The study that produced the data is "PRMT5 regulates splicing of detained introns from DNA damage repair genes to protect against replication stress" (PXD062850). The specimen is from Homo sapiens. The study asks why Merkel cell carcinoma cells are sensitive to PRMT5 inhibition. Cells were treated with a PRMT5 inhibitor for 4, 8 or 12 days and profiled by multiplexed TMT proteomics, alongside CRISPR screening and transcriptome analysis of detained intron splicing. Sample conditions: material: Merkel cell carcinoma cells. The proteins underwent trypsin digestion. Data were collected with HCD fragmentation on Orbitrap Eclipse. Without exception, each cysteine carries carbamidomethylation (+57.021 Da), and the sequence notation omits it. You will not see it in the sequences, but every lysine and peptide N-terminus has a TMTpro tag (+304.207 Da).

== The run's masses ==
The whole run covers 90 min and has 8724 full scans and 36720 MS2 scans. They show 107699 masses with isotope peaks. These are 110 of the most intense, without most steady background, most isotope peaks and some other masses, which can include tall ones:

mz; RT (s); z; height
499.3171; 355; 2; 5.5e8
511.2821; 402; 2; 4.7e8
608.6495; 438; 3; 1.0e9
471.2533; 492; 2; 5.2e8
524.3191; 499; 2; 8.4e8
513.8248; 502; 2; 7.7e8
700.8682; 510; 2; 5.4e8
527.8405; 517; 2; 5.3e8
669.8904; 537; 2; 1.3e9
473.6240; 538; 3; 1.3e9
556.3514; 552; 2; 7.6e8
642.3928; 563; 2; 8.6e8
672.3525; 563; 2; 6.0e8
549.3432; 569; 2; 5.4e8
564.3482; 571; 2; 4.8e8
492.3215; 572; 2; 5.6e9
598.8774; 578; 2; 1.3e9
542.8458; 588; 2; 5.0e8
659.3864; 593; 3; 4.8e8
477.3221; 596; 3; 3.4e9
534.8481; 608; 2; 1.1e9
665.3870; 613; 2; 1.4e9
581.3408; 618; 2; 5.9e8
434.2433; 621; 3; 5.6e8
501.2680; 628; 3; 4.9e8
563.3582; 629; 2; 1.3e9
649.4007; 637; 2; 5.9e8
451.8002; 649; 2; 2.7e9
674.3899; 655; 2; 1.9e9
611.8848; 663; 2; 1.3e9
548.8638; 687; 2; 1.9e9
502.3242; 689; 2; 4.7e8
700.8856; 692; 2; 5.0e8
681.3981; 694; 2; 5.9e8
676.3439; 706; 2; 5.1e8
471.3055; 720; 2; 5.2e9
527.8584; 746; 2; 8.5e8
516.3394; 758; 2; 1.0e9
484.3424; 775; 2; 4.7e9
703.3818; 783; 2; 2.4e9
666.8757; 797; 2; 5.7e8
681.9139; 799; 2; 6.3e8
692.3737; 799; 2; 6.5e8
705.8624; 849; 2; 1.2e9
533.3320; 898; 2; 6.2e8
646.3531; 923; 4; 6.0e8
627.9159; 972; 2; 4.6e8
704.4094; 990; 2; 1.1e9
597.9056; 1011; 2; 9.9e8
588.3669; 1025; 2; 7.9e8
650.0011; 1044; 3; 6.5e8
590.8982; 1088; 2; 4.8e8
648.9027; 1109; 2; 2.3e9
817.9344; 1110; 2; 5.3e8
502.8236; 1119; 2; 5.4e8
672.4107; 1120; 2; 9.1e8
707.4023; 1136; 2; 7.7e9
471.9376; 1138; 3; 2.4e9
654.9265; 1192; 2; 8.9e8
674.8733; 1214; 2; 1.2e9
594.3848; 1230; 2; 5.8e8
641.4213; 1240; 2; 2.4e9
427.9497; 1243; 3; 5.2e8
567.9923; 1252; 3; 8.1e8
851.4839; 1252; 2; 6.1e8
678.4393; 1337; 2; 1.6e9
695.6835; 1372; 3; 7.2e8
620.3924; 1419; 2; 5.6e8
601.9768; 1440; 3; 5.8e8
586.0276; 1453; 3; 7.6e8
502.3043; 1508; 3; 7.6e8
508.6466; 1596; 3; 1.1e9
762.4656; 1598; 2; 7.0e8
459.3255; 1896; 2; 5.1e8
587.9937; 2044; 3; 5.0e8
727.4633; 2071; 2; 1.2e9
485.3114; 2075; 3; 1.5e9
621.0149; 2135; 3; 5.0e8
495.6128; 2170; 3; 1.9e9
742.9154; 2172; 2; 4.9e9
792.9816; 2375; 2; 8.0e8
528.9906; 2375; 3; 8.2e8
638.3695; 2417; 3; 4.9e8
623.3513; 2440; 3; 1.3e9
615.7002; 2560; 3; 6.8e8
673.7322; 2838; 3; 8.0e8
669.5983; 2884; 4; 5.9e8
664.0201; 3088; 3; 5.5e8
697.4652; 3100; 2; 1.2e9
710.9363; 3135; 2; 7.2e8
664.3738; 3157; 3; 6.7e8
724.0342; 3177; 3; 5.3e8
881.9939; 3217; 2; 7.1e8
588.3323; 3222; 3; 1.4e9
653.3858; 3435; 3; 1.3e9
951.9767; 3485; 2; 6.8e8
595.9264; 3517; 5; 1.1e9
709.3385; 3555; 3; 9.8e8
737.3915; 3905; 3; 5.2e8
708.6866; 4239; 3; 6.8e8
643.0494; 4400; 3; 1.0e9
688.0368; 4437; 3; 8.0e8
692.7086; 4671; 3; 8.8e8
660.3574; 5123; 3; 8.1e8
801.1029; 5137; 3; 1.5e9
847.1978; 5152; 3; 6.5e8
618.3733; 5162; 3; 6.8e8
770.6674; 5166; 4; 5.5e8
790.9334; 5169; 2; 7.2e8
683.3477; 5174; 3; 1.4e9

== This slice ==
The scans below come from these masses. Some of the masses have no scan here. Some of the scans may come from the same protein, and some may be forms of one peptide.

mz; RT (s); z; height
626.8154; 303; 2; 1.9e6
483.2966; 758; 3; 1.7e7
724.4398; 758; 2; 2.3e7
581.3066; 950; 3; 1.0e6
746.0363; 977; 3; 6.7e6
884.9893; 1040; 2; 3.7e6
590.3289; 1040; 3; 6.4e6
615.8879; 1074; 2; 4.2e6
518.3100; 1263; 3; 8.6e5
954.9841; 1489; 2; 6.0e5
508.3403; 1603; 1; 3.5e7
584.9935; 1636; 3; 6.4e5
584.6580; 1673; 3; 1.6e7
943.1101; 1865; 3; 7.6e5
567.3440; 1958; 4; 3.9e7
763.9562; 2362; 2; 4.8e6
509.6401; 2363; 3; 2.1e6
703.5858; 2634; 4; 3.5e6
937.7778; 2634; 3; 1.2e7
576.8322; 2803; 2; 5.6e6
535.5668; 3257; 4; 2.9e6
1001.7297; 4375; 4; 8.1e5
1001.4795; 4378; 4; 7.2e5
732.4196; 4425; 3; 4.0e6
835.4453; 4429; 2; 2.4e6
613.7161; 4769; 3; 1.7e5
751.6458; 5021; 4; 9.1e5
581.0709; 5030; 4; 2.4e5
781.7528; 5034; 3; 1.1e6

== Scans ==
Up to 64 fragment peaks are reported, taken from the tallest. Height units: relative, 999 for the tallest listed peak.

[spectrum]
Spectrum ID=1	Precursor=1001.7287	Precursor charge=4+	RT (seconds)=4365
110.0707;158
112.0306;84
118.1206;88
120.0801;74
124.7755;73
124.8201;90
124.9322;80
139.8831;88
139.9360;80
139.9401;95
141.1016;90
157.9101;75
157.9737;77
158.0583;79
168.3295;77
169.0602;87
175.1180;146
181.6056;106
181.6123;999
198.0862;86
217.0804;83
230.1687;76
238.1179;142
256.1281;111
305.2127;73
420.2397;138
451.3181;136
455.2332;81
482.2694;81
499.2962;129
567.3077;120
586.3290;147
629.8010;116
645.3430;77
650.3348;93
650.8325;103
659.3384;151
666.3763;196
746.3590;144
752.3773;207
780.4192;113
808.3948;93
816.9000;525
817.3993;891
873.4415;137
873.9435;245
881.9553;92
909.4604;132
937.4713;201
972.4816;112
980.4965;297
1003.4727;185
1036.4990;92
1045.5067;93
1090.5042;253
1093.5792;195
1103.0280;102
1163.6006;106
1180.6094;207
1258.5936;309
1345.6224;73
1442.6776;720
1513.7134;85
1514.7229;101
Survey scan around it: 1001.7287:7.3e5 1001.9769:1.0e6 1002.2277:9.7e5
Suggested sequence: DFVNEAISHWELQSEGGQSAAPSPASWACSPNLR via the M+1 peak - 99%
From: 5-cytosine rRNA methyltransferase NSUN4 (NSUN4, Q96CB9)
Peak annotations: [(110.0707, "immonium H"), (120.0801, "immonium F"), (175.1180, "y1"), (217.0804, "internal-SE"), (238.1179, "internal-APS-H2O"), (256.1281, "internal-APS"), (305.2127, "cleaved tag"), (420.2397, "b1"), (482.2694, "y4-NH3"), (499.2962, "y4"), (567.3077, "b2"), (586.3290, "y5"), (629.8010, "y11²⁺"), (650.3348, "b9-H2O²⁺"), (650.8325, "b9-H2O²⁺ M+1"), (659.3384, "b9²⁺"), (666.3763, "b3"), (746.3590, "y6"), (752.3773, "b10²⁺"), (780.4192, "b4"), (816.9000, "b11²⁺"), (817.3993, "y7"), (873.4415, "b12²⁺"), (873.9435, "b12²⁺ M+1"), (909.4604, "b5"), (937.4713, "b13²⁺"), (972.4816, "b14-NH3²⁺"), (980.4965, "b6"), (1003.4727, "y8"), (1036.4990, "b15-H2O²⁺"), (1045.5067, "b15²⁺"), (1090.5042, "y9"), (1093.5792, "b7"), (1180.6094, "b8"), (1258.5936, "y11"), (1345.6224, "y12"), (1442.6776, "y13"), (1513.7134, "y14"), (1514.7229, "y14 M+1")]

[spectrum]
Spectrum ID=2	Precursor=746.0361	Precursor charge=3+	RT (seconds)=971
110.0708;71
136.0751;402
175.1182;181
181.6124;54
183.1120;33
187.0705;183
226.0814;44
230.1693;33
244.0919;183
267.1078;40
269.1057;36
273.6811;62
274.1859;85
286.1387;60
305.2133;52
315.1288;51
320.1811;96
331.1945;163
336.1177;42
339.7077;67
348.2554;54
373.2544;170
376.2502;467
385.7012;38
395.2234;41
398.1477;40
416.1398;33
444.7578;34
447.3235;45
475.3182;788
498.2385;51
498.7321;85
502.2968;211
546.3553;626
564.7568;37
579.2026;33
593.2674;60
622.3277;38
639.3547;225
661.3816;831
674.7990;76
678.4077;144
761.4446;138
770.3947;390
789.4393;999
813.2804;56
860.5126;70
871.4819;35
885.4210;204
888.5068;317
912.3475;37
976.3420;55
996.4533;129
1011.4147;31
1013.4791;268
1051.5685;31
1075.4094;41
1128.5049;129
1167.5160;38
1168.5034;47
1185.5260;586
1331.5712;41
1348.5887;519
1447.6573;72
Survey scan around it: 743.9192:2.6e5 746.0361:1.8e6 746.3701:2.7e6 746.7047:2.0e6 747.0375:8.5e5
Suggested sequence: AVADQVYGDQDMHEVVR - 99%
From: OTU domain-containing protein 5 (OTUD5, Q96G74)
Peak annotations: [(110.0708, "immonium H"), (136.0751, "immonium Y"), (175.1182, "y1"), (187.0705, "internal-AD"), (244.0919, "internal-DQ"), (267.1078, "internal-HE"), (269.1057, "internal-MH"), (274.1859, "y2"), (286.1387, "internal-VAD"), (305.2133, "cleaved tag"), (315.1288, "internal-ADQ"), (320.1811, "y5²⁺"), (336.1177, "internal-YGD"), (348.2554, "a1"), (373.2544, "y3"), (376.2502, "b1"), (385.7012, "y6²⁺"), (398.1477, "internal-MHE"), (416.1398, "internal-GDQD"), (447.3235, "a2"), (475.3182, "b2"), (498.2385, "y8-H2O²⁺"), (498.7321, "y8-NH3²⁺"), (502.2968, "y4"), (546.3553, "b3"), (564.7568, "y9²⁺"), (593.2674, "y10²⁺"), (622.3277, "y5-NH3"), (639.3547, "y5"), (661.3816, "b4"), (674.7990, "y11²⁺"), (761.4446, "a5"), (770.3947, "y6"), (789.4393, "b5"), (860.5126, "a6"), (871.4819, "b6-NH3"), (885.4210, "y7"), (888.5068, "b6"), (996.4533, "y8-NH3"), (1013.4791, "y8"), (1051.5685, "b7"), (1128.5049, "y9"), (1167.5160, "y10-H2O"), (1168.5034, "y10-NH3"), (1185.5260, "y10"), (1331.5712, "y11-NH3"), (1348.5887, "y11"), (1447.6573, "y12")]

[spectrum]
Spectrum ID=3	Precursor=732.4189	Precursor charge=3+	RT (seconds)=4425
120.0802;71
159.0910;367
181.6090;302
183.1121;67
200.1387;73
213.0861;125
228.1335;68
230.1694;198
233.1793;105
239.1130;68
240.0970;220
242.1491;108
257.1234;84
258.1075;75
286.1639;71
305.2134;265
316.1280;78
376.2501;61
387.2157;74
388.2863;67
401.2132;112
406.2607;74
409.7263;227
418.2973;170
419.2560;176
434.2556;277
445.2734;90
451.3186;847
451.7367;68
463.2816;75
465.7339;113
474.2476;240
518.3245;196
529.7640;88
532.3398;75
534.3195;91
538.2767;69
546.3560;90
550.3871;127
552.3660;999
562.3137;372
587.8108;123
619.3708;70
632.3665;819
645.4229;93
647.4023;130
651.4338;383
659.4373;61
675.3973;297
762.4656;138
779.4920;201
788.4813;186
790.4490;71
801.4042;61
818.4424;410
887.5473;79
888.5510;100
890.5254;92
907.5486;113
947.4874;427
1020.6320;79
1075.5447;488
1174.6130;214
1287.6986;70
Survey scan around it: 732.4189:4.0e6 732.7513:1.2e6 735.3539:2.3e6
Suggested sequence: NVNWEQVIQQVTK via the M+1 peak - 99%
From: Zinc finger protein 106 (ZNF106, Q9H2Y7)
Peak annotations: [(159.0910, "immonium W"), (200.1387, "internal-QV-CO"), (228.1335, "internal-QV"), (240.0970, "internal-EQ-H2O"), (242.1491, "internal-IQ"), (257.1234, "internal-QQ"), (258.1075, "internal-EQ"), (305.2134, "cleaved tag"), (316.1280, "internal-WE"), (419.2560, "b1"), (445.2734, "y5-H2O²⁺"), (451.3186, "y1"), (518.3245, "b2"), (552.3660, "y2"), (632.3665, "b3"), (651.4338, "y3"), (762.4656, "y4-NH3"), (779.4920, "y4"), (790.4490, "a4"), (818.4424, "b4"), (890.5254, "y5-NH3"), (907.5486, "y5"), (947.4874, "b5"), (1020.6320, "y6"), (1075.5447, "b6"), (1174.6130, "b7"), (1287.6986, "b8")]

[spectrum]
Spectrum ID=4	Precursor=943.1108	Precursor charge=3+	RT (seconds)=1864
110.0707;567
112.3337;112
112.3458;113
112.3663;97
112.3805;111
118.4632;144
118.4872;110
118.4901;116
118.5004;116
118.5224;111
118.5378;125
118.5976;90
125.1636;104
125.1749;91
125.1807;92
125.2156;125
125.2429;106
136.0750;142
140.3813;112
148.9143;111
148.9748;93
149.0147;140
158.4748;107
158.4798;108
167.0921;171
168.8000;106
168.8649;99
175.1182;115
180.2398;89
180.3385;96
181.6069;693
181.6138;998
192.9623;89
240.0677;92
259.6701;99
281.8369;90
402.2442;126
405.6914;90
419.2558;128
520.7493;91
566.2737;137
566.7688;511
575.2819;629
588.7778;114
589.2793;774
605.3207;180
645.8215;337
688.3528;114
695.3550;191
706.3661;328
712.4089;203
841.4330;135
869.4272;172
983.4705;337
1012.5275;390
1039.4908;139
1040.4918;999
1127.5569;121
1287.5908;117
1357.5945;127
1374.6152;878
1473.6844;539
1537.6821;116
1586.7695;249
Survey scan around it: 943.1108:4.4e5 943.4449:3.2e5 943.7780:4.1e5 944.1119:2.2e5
Suggested sequence: NGETYNGHLVSCDNWM(+15.99)NINLR - 99%
From: U6 snRNA-associated Sm-like protein LSm4 (LSM4, Q9Y4Z0)
Peak annotations: [(110.0707, "immonium H"), (136.0750, "immonium Y"), (175.1182, "y1"), (402.2442, "y3"), (419.2558, "b1"), (589.2793, "b8²⁺"), (605.3207, "b3"), (645.8215, "b9²⁺"), (688.3528, "b4-H2O"), (695.3550, "b10²⁺"), (706.3661, "b4"), (712.4089, "y6-CH4SO"), (841.4330, "a5"), (869.4272, "b5"), (983.4705, "b6"), (1012.5275, "y8-CH4SO"), (1040.4918, "b7"), (1127.5569, "y9-CH4SO"), (1287.5908, "y10-CH4SO"), (1374.6152, "y11-CH4SO"), (1473.6844, "y12-CH4SO"), (1537.6821, "y12"), (1586.7695, "y13-CH4SO")]

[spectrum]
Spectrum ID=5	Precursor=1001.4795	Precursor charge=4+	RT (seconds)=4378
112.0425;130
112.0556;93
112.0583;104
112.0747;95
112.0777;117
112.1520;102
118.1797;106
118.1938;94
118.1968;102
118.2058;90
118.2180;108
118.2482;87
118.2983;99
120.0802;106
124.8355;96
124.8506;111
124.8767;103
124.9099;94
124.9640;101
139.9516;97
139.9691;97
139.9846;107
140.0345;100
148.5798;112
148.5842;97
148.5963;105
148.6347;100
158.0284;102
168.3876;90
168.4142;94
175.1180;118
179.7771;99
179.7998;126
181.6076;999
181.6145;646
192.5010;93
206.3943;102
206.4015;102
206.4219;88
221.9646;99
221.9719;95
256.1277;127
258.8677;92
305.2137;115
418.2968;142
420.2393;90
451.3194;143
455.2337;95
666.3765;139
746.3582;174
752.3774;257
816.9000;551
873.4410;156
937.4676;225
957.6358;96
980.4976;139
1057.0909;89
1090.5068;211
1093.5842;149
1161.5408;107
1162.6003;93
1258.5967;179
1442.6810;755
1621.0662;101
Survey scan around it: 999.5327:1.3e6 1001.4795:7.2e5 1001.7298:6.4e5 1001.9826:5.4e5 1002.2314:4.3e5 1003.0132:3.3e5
Suggested sequence: DFVNEAISHWELQSEGGQSAAPSPASWACSPNLR - 90%
From: 5-cytosine rRNA methyltransferase NSUN4 (NSUN4, Q96CB9)
Peak annotations: [(120.0802, "immonium F"), (175.1180, "y1"), (256.1277, "internal-APS"), (305.2137, "cleaved tag"), (420.2393, "b1"), (666.3765, "b3"), (746.3582, "y6"), (752.3774, "b10²⁺"), (816.9000, "b11²⁺"), (873.4410, "b12²⁺"), (937.4676, "b13²⁺"), (980.4976, "b6"), (1090.5068, "y9"), (1093.5842, "b7"), (1161.5408, "y10"), (1162.6003, "b8-H2O"), (1258.5967, "y11"), (1442.6810, "y13")]

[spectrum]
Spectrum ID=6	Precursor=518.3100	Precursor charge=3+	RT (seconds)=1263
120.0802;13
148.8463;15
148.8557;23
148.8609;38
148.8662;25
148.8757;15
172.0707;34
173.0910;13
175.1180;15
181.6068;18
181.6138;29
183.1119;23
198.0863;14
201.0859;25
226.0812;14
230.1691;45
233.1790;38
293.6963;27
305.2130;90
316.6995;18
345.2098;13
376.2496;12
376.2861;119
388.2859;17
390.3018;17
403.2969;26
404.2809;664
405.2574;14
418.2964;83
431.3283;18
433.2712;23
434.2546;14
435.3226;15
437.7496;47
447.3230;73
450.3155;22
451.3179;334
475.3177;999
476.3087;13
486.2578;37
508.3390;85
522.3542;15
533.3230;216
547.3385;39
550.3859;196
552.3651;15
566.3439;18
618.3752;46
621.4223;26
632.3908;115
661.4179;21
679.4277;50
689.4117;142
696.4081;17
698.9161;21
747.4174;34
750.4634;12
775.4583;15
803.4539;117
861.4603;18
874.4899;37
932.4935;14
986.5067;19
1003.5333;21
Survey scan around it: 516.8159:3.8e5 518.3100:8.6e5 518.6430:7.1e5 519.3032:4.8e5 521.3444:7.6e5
Suggested sequence: LDVGNAEVK - 99%
From: B-cell receptor-associated protein 31 (BCAP31, P51572)
Peak annotations: [(305.2130, "cleaved tag"), (390.3018, "a1"), (418.2964, "b1"), (451.3179, "y1"), (533.3230, "b2"), (550.3859, "y2"), (632.3908, "b3"), (661.4179, "y3-H2O"), (679.4277, "y3"), (689.4117, "b4"), (750.4634, "y4"), (775.4583, "a5"), (803.4539, "b5"), (874.4899, "b6"), (986.5067, "b7-NH3"), (1003.5333, "b7")]

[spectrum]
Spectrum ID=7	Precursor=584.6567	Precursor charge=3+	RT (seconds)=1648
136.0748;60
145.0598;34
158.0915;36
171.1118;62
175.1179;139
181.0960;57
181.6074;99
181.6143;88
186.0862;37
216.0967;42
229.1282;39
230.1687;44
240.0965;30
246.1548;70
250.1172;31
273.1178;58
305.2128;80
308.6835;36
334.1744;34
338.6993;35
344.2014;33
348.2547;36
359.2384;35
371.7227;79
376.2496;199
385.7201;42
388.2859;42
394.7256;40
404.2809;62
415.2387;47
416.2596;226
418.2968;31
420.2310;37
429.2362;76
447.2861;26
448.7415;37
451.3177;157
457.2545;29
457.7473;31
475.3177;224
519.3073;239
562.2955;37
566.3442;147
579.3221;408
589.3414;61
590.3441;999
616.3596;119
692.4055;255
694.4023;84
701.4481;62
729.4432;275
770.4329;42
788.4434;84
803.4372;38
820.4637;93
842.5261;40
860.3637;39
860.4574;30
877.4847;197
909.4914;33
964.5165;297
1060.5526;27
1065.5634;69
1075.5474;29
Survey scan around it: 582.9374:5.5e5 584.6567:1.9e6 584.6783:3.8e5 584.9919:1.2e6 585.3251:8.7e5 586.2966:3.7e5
Suggested sequence: AVDPTSGQLYGLAR - 99%
From: Nuclear pore membrane glycoprotein 210 (NUP210, Q8TEM1)
Peak annotations: [(136.0748, "immonium Y"), (145.0598, "internal-SG"), (158.0915, "y1-NH3"), (171.1118, "internal-GL"), (175.1179, "y1"), (186.0862, "internal-GQ"), (229.1282, "y2-NH3"), (246.1548, "y2"), (273.1178, "internal-SGQ"), (305.2128, "cleaved tag"), (334.1744, "internal-LYG"), (348.2547, "a1"), (359.2384, "y3"), (376.2496, "b1"), (416.2596, "y4"), (475.3177, "b2"), (562.2955, "y5-NH3"), (579.3221, "y5"), (590.3441, "b3"), (692.4055, "y6"), (770.4329, "b5-H2O"), (788.4434, "b5"), (803.4372, "y7-NH3"), (820.4637, "y7"), (860.4574, "y8-NH3"), (877.4847, "y8"), (964.5165, "y9"), (1060.5526, "b8"), (1065.5634, "y10")]

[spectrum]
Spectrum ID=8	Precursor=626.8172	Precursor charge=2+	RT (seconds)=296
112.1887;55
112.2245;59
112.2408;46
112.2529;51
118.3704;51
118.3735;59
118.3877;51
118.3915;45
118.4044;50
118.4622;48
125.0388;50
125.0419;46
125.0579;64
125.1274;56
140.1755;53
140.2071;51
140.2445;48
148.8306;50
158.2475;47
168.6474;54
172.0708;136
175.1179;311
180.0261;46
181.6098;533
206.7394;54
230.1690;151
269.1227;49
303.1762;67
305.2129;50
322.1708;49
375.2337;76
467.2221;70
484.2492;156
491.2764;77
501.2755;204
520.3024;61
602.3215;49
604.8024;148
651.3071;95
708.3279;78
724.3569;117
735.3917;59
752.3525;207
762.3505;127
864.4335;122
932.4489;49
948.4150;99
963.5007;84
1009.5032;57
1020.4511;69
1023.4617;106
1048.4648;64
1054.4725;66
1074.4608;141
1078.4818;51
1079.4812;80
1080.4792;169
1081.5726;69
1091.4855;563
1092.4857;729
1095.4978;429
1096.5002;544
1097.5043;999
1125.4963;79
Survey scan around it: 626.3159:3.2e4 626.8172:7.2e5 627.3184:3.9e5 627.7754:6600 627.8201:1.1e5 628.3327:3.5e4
Suggested sequence: GECTPTQR - 99%
From: Nuclear pore membrane glycoprotein 210 (NUP210, Q8TEM1)
Peak annotations: [(175.1179, "y1"), (303.1762, "y2"), (305.2129, "cleaved tag"), (484.2492, "y4-NH3"), (491.2764, "b2"), (501.2755, "y4"), (602.3215, "y5"), (651.3071, "b3"), (724.3569, "a4"), (752.3525, "b4"), (762.3505, "y6"), (932.4489, "b6-H2O")]

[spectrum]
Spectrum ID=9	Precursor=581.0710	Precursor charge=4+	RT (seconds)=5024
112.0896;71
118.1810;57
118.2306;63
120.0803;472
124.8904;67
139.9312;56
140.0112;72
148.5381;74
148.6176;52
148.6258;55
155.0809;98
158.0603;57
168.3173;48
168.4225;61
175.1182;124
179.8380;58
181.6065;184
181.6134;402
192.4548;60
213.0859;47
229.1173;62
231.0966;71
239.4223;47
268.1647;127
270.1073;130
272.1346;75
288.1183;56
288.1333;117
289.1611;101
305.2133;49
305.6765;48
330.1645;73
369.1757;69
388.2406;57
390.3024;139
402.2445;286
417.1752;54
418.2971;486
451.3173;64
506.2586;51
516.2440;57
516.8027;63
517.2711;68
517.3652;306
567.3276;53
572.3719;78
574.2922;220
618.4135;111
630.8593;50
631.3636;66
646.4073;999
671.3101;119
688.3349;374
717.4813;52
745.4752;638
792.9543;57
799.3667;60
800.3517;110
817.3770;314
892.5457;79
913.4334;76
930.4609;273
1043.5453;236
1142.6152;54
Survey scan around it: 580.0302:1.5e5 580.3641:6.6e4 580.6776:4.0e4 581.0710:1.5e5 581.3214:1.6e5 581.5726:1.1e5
Suggested sequence: IVEVFGTEVLLENGDINR - 99%
From: Dephospho-CoA kinase domain-containing protein (DCAKD, Q8WVC6)
Peak annotations: [(120.0803, "immonium F"), (175.1182, "y1"), (213.0859, "internal-TE-H2O"), (229.1173, "internal-VE"), (231.0966, "internal-TE"), (270.1073, "internal-GTE-H2O"), (272.1346, "y2-NH3"), (288.1183, "internal-GTE"), (289.1611, "y2"), (305.2133, "cleaved tag"), (330.1645, "internal-TEV"), (390.3024, "a1"), (402.2445, "y3"), (418.2971, "b1"), (517.2711, "y4"), (517.3652, "b2"), (574.2922, "y5"), (618.4135, "a3"), (646.4073, "b3"), (671.3101, "y6-NH3"), (688.3349, "y6"), (717.4813, "a4"), (745.4752, "b4"), (799.3667, "y7-H2O"), (800.3517, "y7-NH3"), (817.3770, "y7"), (892.5457, "b5"), (913.4334, "y8-NH3"), (930.4609, "y8"), (1043.5453, "y9"), (1142.6152, "y10")]

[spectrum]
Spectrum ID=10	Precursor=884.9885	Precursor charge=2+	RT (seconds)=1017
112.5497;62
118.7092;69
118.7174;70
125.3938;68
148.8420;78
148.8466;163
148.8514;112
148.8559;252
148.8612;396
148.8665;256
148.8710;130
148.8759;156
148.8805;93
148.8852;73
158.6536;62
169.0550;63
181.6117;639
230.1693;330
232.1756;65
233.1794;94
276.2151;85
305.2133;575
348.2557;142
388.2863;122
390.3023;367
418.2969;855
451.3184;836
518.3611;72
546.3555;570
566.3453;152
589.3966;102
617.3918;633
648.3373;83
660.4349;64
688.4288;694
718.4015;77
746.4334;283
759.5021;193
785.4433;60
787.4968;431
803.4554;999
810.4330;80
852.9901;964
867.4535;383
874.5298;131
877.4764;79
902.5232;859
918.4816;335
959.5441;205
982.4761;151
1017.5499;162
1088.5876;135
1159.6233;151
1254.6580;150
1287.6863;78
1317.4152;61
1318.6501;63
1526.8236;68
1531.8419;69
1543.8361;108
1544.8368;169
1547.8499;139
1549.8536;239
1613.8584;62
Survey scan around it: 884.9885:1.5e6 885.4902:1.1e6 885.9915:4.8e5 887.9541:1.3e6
Suggested sequence: LQAAVDGPM(+15.99)DK - 99%
From: B-cell receptor-associated protein 31 (BCAP31, P51572)
Peak annotations: [(305.2133, "cleaved tag"), (390.3023, "a1"), (418.2969, "b1"), (451.3184, "y1"), (518.3611, "a2"), (546.3555, "b2"), (566.3453, "y2"), (589.3966, "a3"), (617.3918, "b3"), (660.4349, "a4"), (688.4288, "b4"), (746.4334, "y4-CH4SO"), (759.5021, "a5"), (787.4968, "b5"), (803.4554, "y5-CH4SO"), (810.4330, "y4"), (852.9901, "precursor-CH4SO²⁺"), (867.4535, "y5"), (874.5298, "a6"), (902.5232, "b6"), (918.4816, "y6-CH4SO"), (959.5441, "b7"), (982.4761, "y6"), (1017.5499, "y7-CH4SO"), (1088.5876, "y8-CH4SO"), (1159.6233, "y9-CH4SO"), (1254.6580, "b10-CH4SO"), (1287.6863, "y10-CH4SO"), (1318.6501, "b10")]

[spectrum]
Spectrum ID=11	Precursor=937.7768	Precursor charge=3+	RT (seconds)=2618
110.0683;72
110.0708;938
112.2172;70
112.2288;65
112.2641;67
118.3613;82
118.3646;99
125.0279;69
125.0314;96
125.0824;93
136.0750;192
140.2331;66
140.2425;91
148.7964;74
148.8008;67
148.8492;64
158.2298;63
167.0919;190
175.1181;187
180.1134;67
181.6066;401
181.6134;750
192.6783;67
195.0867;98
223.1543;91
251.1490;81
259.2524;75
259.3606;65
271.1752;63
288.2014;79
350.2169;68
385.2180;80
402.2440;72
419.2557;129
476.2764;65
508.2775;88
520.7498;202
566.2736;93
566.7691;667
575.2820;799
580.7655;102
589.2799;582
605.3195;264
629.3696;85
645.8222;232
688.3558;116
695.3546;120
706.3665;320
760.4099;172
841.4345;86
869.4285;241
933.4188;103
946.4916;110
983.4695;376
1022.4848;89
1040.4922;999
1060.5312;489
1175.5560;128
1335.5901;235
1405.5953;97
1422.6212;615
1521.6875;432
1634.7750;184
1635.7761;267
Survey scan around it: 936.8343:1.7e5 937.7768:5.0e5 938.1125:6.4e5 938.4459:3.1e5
Relative to scan 4, the neutral mass is about 16.00 Da lighter. Shared peaks include scan 4's b5, b6, b7, b8²⁺, b9²⁺, b10²⁺, y1 and y3. Shifted by that mass: that scan's y12 to 1521.6875.
Suggested sequence: NGETYNGHLVSCDNWMNINLR - 99%
From: U6 snRNA-associated Sm-like protein LSm4 (LSM4, Q9Y4Z0)
Peak annotations: [(110.0708, "immonium H"), (136.0750, "immonium Y"), (167.0919, "internal-GH-CO"), (175.1181, "y1"), (195.0867, "internal-GH"), (223.1543, "internal-HL-CO"), (251.1490, "internal-HL"), (271.1752, "y2-NH3"), (288.2014, "y2"), (350.2169, "internal-HLV"), (385.2180, "y3-NH3"), (402.2440, "y3"), (419.2557, "b1"), (476.2764, "b2"), (580.7655, "b8-NH3²⁺"), (589.2799, "b8²⁺"), (605.3195, "b3"), (629.3696, "y5"), (645.8222, "b9²⁺"), (688.3558, "b4-H2O"), (695.3546, "b10²⁺"), (706.3665, "b4"), (760.4099, "y6"), (841.4345, "a5"), (869.4285, "b5"), (933.4188, "b14²⁺"), (946.4916, "y7"), (983.4695, "b6"), (1022.4848, "b7-H2O"), (1040.4922, "b7"), (1060.5312, "y8"), (1175.5560, "y9"), (1335.5901, "y10"), (1405.5953, "y11-NH3"), (1422.6212, "y11"), (1521.6875, "y12"), (1634.7750, "y13"), (1635.7761, "y13 M+1")]

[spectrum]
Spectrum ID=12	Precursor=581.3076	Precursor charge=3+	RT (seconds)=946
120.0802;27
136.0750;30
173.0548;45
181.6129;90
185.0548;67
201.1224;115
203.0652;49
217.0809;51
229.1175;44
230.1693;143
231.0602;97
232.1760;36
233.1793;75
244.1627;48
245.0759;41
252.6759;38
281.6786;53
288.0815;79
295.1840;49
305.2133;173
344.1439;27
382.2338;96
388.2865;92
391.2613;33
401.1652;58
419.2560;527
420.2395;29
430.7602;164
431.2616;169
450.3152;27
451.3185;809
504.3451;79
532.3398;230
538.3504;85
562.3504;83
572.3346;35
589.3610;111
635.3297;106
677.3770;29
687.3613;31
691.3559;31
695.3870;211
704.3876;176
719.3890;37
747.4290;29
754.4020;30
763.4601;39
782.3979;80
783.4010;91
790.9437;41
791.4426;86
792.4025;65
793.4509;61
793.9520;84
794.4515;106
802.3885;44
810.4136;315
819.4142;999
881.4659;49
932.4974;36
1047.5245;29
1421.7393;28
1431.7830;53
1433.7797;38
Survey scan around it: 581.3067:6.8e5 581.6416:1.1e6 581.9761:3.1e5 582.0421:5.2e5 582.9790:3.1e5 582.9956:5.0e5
Suggested sequence: NIGDDIDDEK - 99%
From: Polyadenylate-binding protein 5 (PABPC5, Q96DU9)
Peak annotations: [(173.0548, "internal-GD"), (201.1224, "internal-DI-CO"), (203.0652, "internal-DD-CO"), (217.0809, "internal-DE-CO"), (229.1175, "internal-DI"), (231.0602, "internal-DD"), (245.0759, "internal-DE"), (281.6786, "y2-H2O²⁺"), (288.0815, "internal-GDD"), (305.2133, "cleaved tag"), (344.1439, "internal-DDI"), (391.2613, "a1"), (401.1652, "internal-IGDD"), (419.2560, "b1"), (451.3185, "y1"), (504.3451, "a2"), (532.3398, "b2"), (562.3504, "y2-H2O"), (572.3346, "b3-NH3"), (589.3610, "b3"), (677.3770, "y3-H2O"), (687.3613, "b4-NH3"), (695.3870, "y3"), (704.3876, "b4"), (792.4025, "y4-H2O"), (802.3885, "b5-NH3"), (810.4136, "y4"), (819.4142, "b5"), (932.4974, "b6"), (1047.5245, "b7")]

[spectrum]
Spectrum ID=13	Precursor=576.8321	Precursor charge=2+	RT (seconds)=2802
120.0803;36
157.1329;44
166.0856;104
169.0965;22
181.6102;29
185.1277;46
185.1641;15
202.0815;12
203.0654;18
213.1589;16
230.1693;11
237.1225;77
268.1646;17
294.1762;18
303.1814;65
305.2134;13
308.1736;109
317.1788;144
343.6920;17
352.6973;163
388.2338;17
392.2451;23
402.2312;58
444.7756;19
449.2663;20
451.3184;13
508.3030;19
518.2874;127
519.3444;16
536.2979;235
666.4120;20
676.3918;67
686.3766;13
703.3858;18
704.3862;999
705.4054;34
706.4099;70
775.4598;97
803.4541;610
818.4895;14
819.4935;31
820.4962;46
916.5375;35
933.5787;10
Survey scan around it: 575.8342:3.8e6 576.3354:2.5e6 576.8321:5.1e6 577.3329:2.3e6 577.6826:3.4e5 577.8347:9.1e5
Suggested sequence: SGSPAVLAF - 99%
From: Nuclear pore membrane glycoprotein 210 (NUP210, Q8TEM1)
Peak annotations: [(120.0803, "immonium F"), (157.1329, "internal-LA-CO"), (166.0856, "y1"), (169.0965, "internal-PA"), (185.1277, "internal-LA"), (185.1641, "internal-VL-CO"), (213.1589, "internal-VL"), (237.1225, "y2"), (268.1646, "internal-PAV"), (305.2134, "cleaved tag"), (392.2451, "b1"), (449.2663, "b2"), (508.3030, "a3"), (518.2874, "b3-H2O"), (536.2979, "b3"), (676.3918, "a5"), (686.3766, "b5-H2O"), (704.3862, "b5"), (775.4598, "a6"), (803.4541, "b6"), (916.5375, "b7")]

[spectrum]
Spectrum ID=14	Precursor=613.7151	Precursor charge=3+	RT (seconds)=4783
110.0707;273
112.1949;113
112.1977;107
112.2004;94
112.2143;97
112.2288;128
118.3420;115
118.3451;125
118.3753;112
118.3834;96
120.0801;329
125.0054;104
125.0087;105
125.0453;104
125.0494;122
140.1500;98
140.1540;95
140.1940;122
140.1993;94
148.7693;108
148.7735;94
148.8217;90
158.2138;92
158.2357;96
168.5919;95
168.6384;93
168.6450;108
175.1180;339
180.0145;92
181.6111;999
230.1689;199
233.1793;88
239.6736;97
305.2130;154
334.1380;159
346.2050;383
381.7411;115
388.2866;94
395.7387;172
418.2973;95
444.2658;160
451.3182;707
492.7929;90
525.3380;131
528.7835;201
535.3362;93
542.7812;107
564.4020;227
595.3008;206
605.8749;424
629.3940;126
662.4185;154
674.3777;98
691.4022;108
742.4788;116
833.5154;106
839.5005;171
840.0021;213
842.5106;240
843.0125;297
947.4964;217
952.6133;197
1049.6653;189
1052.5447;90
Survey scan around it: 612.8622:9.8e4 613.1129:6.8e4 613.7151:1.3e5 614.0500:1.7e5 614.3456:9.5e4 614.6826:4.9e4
Suggested sequence: RTEVPPLLLILDR - 99%
From: Vacuolar protein sorting-associated protein 45 (VPS45, Q9NRW7)
Peak annotations: [(175.1180, "y1"), (305.2130, "cleaved tag"), (346.2050, "b3²⁺"), (395.7387, "b4²⁺"), (444.2658, "b5²⁺"), (492.7929, "b6²⁺"), (525.3380, "y9²⁺"), (605.8749, "b8²⁺"), (629.3940, "y5"), (662.4185, "b9²⁺"), (674.3777, "b3-NH3"), (691.4022, "b3"), (742.4788, "y6"), (952.6133, "y8"), (1049.6653, "y9")]

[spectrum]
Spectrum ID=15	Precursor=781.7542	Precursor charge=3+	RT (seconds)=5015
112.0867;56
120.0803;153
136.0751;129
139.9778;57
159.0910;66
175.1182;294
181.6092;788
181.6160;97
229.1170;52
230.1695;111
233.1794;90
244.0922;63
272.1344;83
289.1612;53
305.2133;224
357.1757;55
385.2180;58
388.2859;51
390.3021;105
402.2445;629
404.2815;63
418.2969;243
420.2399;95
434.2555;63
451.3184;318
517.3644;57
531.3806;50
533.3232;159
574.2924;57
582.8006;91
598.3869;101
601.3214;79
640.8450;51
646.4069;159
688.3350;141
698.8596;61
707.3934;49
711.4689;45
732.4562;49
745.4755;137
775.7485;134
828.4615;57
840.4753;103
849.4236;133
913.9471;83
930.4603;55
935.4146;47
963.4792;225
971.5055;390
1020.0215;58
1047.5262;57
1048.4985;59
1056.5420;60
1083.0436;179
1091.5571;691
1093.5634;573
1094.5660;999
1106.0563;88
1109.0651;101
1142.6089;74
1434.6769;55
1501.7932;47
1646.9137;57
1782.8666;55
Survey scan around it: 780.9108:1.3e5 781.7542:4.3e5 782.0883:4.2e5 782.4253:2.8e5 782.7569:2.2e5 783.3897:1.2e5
Against scan 9, this peptide measures about 21.99 Da heavier. The peaks in common include scan 9's b4, y1, y2, y3, y5, y6, y8 and y10.
Suggested sequence: IVEVFGTEVLLENGDINR with a sodium ion in place of a proton (+21.982 Da); the site is not settled - 90%
From: Dephospho-CoA kinase domain-containing protein (DCAKD, Q8WVC6)
Peak annotations: [(112.0867, "immonium R-NH3"), (120.0803, "immonium F"), (175.1182, "y1"), (272.1344, "y2-NH3"), (289.1612, "y2"), (305.2133, "cleaved tag"), (357.1757, "internal-LEN"), (385.2180, "y3-NH3"), (390.3021, "a1"), (402.2445, "y3"), (418.2969, "b1"), (517.3644, "b2"), (574.2924, "y5"), (646.4069, "b3"), (688.3350, "y6"), (745.4755, "b4"), (775.7485, "precursor-H2O³⁺"), (849.4236, "y15²⁺"), (913.9471, "y16²⁺"), (930.4603, "y8"), (963.4792, "y17²⁺"), (1142.6089, "y10"), (1434.6769, "y13-NH3")]

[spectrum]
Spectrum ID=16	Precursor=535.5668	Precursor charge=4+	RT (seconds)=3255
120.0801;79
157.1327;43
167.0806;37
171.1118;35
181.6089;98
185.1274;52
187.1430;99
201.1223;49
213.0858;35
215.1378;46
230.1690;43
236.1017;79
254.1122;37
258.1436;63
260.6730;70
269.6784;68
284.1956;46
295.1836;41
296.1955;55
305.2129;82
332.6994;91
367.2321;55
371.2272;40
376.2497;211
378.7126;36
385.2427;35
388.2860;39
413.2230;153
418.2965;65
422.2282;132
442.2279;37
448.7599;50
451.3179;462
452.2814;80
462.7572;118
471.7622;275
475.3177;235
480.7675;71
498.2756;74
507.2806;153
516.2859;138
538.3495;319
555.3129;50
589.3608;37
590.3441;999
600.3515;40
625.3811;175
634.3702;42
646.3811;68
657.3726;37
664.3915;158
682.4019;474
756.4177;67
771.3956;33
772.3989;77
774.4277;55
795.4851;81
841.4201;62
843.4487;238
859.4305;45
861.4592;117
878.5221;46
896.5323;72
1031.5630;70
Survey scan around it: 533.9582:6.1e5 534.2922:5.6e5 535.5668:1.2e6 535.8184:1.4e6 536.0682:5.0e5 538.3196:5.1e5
Suggested sequence: AVDPSSVALVTLGSSK - 99%
From: Nuclear pore membrane glycoprotein 210 (NUP210, Q8TEM1)
Peak annotations: [(157.1327, "internal-AL-CO"), (171.1118, "internal-VA"), (185.1274, "internal-AL"), (187.1430, "internal-TL-CO"), (201.1223, "internal-VT"), (213.0858, "internal-DP"), (215.1378, "internal-TL"), (258.1436, "internal-SVA"), (260.6730, "y2-H2O²⁺"), (269.6784, "y2²⁺"), (284.1956, "internal-VAL"), (305.2129, "cleaved tag"), (332.6994, "y4-H2O²⁺"), (371.2272, "internal-SVAL"), (376.2497, "b1"), (385.2427, "internal-ALVT"), (442.2279, "internal-PSSVA"), (451.3179, "y1"), (475.3177, "b2"), (538.3495, "y2"), (555.3129, "internal-PSSVAL"), (590.3441, "b3"), (625.3811, "y3"), (664.3915, "y4-H2O"), (682.4019, "y4"), (756.4177, "b5-H2O"), (774.4277, "b5"), (795.4851, "y5"), (843.4487, "b6-H2O"), (861.4592, "b6"), (878.5221, "y6-H2O"), (896.5323, "y6"), (1031.5630, "b8")]

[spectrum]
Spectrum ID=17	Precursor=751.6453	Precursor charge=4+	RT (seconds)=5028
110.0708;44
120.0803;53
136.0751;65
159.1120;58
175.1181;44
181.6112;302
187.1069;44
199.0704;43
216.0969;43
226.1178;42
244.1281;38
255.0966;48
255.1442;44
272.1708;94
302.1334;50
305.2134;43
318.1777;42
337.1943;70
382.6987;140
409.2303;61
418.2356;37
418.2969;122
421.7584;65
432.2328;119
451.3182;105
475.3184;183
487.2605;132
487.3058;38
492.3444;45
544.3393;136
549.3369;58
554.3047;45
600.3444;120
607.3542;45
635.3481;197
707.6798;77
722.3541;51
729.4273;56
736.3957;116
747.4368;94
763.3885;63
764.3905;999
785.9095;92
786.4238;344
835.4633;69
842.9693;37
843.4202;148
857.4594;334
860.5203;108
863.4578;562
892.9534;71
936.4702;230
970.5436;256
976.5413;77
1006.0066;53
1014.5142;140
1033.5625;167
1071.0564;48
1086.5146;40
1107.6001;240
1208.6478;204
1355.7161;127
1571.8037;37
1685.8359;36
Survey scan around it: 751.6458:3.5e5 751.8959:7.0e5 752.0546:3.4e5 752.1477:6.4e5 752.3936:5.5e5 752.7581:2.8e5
Suggested sequence: LGCEVLGVSVDSQFTHLAWINTPR - 99%
From: Peroxiredoxin-2 (PRDX2, P32119)
Peak annotations: [(110.0708, "immonium H"), (120.0803, "immonium F"), (159.1120, "internal-VS-CO"), (175.1181, "y1"), (187.1069, "internal-VS"), (216.0969, "internal-SQ"), (226.1178, "internal-GVS-H2O"), (244.1281, "internal-GVS"), (255.1442, "y2-NH3"), (272.1708, "y2"), (302.1334, "internal-SVD"), (305.2134, "cleaved tag"), (418.2969, "b1"), (475.3184, "b2"), (487.2605, "y4"), (554.3047, "y9²⁺"), (600.3444, "y5"), (607.3542, "a3"), (635.3481, "b3"), (736.3957, "a4"), (764.3905, "b4"), (785.9095, "y13²⁺"), (786.4238, "y6"), (835.4633, "a5"), (843.4202, "y14²⁺"), (857.4594, "y7"), (863.4578, "b5"), (892.9534, "y15²⁺"), (936.4702, "y16²⁺"), (970.5436, "y8"), (976.5413, "b6"), (1006.0066, "y18-NH3²⁺"), (1014.5142, "y18²⁺"), (1033.5625, "b7"), (1071.0564, "y19²⁺"), (1107.6001, "y9"), (1208.6478, "y10"), (1355.7161, "y11"), (1685.8359, "y14")]

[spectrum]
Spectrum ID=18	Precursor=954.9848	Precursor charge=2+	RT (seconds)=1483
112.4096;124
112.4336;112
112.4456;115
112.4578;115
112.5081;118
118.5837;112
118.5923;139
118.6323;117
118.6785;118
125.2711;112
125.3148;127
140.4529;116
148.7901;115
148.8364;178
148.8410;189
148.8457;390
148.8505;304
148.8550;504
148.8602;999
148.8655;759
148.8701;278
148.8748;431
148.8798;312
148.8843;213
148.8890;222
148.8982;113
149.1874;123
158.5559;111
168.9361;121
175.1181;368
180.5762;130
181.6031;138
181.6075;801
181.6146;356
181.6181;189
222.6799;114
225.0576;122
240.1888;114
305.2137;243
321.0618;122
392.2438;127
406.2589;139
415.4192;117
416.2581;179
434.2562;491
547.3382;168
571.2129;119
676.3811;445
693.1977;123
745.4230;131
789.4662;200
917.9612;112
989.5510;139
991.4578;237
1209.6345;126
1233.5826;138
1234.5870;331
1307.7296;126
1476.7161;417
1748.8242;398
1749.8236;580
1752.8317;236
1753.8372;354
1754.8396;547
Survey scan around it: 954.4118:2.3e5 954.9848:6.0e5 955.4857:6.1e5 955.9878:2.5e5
Suggested sequence: ELELEACSQELQR - 99%
From: Leucine zipper putative tumor suppressor 2 (LZTS2, Q9BRK4)
Peak annotations: [(175.1181, "y1"), (305.2137, "cleaved tag"), (406.2589, "a1"), (416.2581, "y3"), (434.2562, "b1"), (547.3382, "b2"), (676.3811, "b3"), (789.4662, "b4"), (989.5510, "b6"), (991.4578, "y8"), (1233.5826, "y10")]

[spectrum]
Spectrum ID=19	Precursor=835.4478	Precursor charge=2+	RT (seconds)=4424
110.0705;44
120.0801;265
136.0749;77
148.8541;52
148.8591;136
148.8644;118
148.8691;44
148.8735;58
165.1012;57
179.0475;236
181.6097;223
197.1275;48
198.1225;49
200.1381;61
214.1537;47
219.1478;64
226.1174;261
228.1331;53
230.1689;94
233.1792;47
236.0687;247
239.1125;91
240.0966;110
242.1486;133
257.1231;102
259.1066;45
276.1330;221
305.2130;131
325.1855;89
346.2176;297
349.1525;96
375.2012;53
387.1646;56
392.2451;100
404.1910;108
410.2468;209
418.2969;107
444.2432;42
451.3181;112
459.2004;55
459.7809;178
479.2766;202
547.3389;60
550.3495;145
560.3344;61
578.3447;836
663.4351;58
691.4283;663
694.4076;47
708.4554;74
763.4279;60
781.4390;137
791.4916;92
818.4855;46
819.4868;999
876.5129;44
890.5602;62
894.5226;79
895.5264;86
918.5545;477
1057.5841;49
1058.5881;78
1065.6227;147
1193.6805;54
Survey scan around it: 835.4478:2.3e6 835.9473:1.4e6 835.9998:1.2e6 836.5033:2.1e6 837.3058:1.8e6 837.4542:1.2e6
Suggested sequence: SSVIQVFQQLGC - 99%
From: Dephospho-CoA kinase domain-containing protein (DCAKD, Q8WVC6)
Peak annotations: [(120.0801, "immonium F"), (179.0475, "y1"), (200.1381, "internal-QV-CO"), (214.1537, "internal-IQ-CO"), (228.1331, "internal-QV"), (236.0687, "y2"), (242.1486, "internal-IQ"), (257.1231, "internal-QQ"), (276.1330, "internal-FQ"), (305.2130, "cleaved tag"), (349.1525, "y3"), (375.2012, "internal-QVF"), (392.2451, "b1"), (404.1910, "internal-FQQ"), (459.2004, "y4-H2O"), (479.2766, "b2"), (550.3495, "a3"), (560.3344, "b3-H2O"), (578.3447, "b3"), (663.4351, "a4"), (691.4283, "b4"), (791.4916, "a5"), (819.4868, "b5"), (890.5602, "a6"), (918.5545, "b6"), (1065.6227, "b7"), (1193.6805, "b8")]

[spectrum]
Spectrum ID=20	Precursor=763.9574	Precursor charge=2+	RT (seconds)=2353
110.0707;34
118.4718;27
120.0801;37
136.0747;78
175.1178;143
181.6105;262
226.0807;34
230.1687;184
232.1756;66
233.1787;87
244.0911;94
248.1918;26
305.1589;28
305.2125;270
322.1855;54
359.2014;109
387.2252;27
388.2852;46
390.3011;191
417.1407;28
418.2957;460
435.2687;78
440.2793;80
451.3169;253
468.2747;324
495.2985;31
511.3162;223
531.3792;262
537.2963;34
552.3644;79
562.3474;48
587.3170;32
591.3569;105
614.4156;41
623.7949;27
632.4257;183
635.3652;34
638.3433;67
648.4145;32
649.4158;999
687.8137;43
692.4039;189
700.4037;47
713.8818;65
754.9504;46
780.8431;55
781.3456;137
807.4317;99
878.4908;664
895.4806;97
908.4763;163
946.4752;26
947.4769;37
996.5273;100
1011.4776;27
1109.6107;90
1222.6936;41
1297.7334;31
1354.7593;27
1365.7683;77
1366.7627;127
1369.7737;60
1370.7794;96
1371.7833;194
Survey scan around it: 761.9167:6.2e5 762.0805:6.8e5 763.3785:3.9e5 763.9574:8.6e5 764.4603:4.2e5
Suggested sequence: LLTMDPTK - 99%
From: Cyclin-dependent kinase 19 (CDK19, Q9BWU1)
Peak annotations: [(305.2125, "cleaved tag"), (390.3011, "a1"), (418.2957, "b1"), (451.3169, "y1"), (531.3792, "b2"), (552.3644, "y2"), (614.4156, "b3-H2O"), (632.4257, "b3"), (649.4158, "y3"), (754.9504, "precursor-H2O²⁺"), (878.4908, "b5"), (895.4806, "y5"), (996.5273, "y6"), (1109.6107, "y7")]

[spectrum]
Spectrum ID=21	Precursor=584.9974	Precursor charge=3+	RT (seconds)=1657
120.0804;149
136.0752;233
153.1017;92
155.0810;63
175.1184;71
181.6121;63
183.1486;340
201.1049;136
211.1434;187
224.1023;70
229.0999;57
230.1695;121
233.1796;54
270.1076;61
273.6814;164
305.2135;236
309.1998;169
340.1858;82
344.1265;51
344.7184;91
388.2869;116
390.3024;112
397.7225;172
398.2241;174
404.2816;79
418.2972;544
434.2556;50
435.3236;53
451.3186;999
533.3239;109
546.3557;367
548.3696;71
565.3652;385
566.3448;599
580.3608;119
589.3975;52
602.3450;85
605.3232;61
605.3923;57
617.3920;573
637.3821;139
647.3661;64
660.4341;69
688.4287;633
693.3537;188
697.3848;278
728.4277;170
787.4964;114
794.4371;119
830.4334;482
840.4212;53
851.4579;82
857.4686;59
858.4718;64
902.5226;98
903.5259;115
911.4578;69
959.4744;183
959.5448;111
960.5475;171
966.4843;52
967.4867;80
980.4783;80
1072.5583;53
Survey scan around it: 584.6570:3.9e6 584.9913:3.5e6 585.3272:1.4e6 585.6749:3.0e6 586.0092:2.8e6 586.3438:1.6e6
Relative to scan 10, the neutral mass is about 15.99 Da lighter. Recurring here: that scan's b2, b3, b4, b5, b6, b7, y1 and y2. Shifted by that mass: scan 10's y4 to 794.4371, y5 to 851.4579, y6 to 966.4843.
Suggested sequence: LQAAVDGPMDK - 99%
From: B-cell receptor-associated protein 31 (BCAP31, P51572)
Peak annotations: [(155.0810, "internal-GP"), (201.1049, "internal-PM-CO"), (229.0999, "internal-PM"), (270.1076, "internal-DGP"), (305.2135, "cleaved tag"), (344.1265, "internal-PMD"), (390.3024, "a1"), (397.7225, "y4²⁺"), (398.2241, "y4²⁺ M+1"), (418.2972, "b1"), (451.3186, "y1"), (546.3557, "b2"), (566.3448, "y2"), (589.3975, "a3"), (617.3920, "b3"), (660.4341, "a4"), (688.4287, "b4"), (697.3848, "y3"), (787.4964, "b5"), (794.4371, "y4"), (851.4579, "y5"), (902.5226, "b6"), (959.5448, "b7"), (966.4843, "y6")]

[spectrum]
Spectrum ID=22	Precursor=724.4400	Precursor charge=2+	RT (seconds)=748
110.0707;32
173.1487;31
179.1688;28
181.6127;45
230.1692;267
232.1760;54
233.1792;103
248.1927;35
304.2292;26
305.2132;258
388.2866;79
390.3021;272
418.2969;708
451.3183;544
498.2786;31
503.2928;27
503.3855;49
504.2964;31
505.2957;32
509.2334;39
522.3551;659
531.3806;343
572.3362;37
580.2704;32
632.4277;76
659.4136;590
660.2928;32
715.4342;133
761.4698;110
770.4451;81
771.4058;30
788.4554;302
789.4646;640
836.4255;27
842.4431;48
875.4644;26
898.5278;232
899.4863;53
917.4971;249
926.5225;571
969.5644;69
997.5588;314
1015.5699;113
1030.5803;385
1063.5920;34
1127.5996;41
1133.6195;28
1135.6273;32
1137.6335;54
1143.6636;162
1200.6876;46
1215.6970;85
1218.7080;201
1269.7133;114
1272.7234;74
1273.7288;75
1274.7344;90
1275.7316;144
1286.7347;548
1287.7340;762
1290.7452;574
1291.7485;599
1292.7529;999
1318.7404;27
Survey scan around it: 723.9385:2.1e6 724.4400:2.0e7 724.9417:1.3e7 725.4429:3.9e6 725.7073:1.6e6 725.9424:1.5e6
Suggested sequence: LLEEHAK - 99%
From: B-cell receptor-associated protein 31 (BCAP31, P51572)
Peak annotations: [(110.0707, "immonium H"), (305.2132, "cleaved tag"), (390.3021, "a1"), (418.2969, "b1"), (451.3183, "y1"), (503.3855, "a2"), (509.2334, "internal-LEEH"), (522.3551, "y2"), (531.3806, "b2"), (632.4277, "a3"), (659.4136, "y3"), (715.4342, "precursor-H2O²⁺"), (761.4698, "a4"), (770.4451, "y4-H2O"), (788.4554, "y4"), (789.4646, "b4"), (898.5278, "a5"), (899.4863, "y5-H2O"), (917.4971, "y5"), (926.5225, "b5"), (969.5644, "a6"), (997.5588, "b6"), (1030.5803, "y6")]

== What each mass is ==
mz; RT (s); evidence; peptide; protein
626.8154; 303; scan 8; GECTPTQR; NUP210
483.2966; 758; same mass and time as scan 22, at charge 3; LLEEHAK; BCAP31
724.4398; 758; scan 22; LLEEHAK; BCAP31
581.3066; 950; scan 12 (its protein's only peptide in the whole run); NIGDDIDDEK; PABPC5 (rests on one peptide)
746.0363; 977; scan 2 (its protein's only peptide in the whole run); AVADQVYGDQDMHEVVR; OTUD5 (rests on one peptide)
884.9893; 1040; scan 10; LQAAVDGPM(+15.99)DK; BCAP31
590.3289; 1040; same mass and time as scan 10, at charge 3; LQAAVDGPM(+15.99)DK; BCAP31
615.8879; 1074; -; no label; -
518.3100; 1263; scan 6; LDVGNAEVK; BCAP31
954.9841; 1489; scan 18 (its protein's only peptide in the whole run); ELELEACSQELQR; LZTS2 (rests on one peptide)
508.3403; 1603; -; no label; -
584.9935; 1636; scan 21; LQAAVDGPMDK; BCAP31
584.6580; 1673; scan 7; AVDPTSGQLYGLAR; NUP210
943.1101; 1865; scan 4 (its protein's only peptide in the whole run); NGETYNGHLVSCDNWM(+15.99)NINLR; LSM4 (rests on one peptide)
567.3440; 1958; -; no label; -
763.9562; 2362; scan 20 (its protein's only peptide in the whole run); LLTMDPTK; CDK19 (rests on one peptide)
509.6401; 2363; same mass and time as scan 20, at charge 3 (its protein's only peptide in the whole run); LLTMDPTK; CDK19 (rests on one peptide)
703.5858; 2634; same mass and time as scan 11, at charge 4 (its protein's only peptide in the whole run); NGETYNGHLVSCDNWMNINLR; LSM4 (rests on one peptide)
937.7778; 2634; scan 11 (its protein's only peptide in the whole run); NGETYNGHLVSCDNWMNINLR; LSM4 (rests on one peptide)
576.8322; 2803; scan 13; SGSPAVLAF; NUP210
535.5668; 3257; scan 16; AVDPSSVALVTLGSSK; NUP210
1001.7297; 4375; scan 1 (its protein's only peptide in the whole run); DFVNEAISHWELQSEGGQSAAPSPASWACSPNLR via the M+1 peak; NSUN4 (rests on one peptide)
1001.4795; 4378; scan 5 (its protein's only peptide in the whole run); DFVNEAISHWELQSEGGQSAAPSPASWACSPNLR; NSUN4 (rests on one peptide)
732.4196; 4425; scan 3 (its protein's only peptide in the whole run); NVNWEQVIQQVTK via the M+1 peak; ZNF106 (rests on one peptide)
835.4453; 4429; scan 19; SSVIQVFQQLGC; DCAKD
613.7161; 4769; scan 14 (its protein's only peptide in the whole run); RTEVPPLLLILDR; VPS45 (rests on one peptide)
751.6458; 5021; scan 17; LGCEVLGVSVDSQFTHLAWINTPR; PRDX2
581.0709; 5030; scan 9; IVEVFGTEVLLENGDINR; DCAKD
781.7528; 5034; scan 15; IVEVFGTEVLLENGDINR, carrying a sodium ion in place of a proton (+21.982 Da) at an undetermined site; DCAKD

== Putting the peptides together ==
- Scans 6, 10, 21 and 22: 3 peptides of B-cell receptor-associated protein 31 (BCAP31, P51572). These scans cover residues 168-176 and 226-243 of its 246 residues.
- Scans 7, 8, 13 and 16: 4 peptides of Nuclear pore membrane glycoprotein 210 (NUP210, Q8TEM1). These scans cover residues 645-660, 1259-1272, 1590-1597 and 1725-1733 of its 1887 residues.
- Scans 9, 15 and 19: 2 peptides of Dephospho-CoA kinase domain-containing protein (DCAKD, Q8WVC6). These scans cover residues 15-26 and 49-66 of its 231 residues.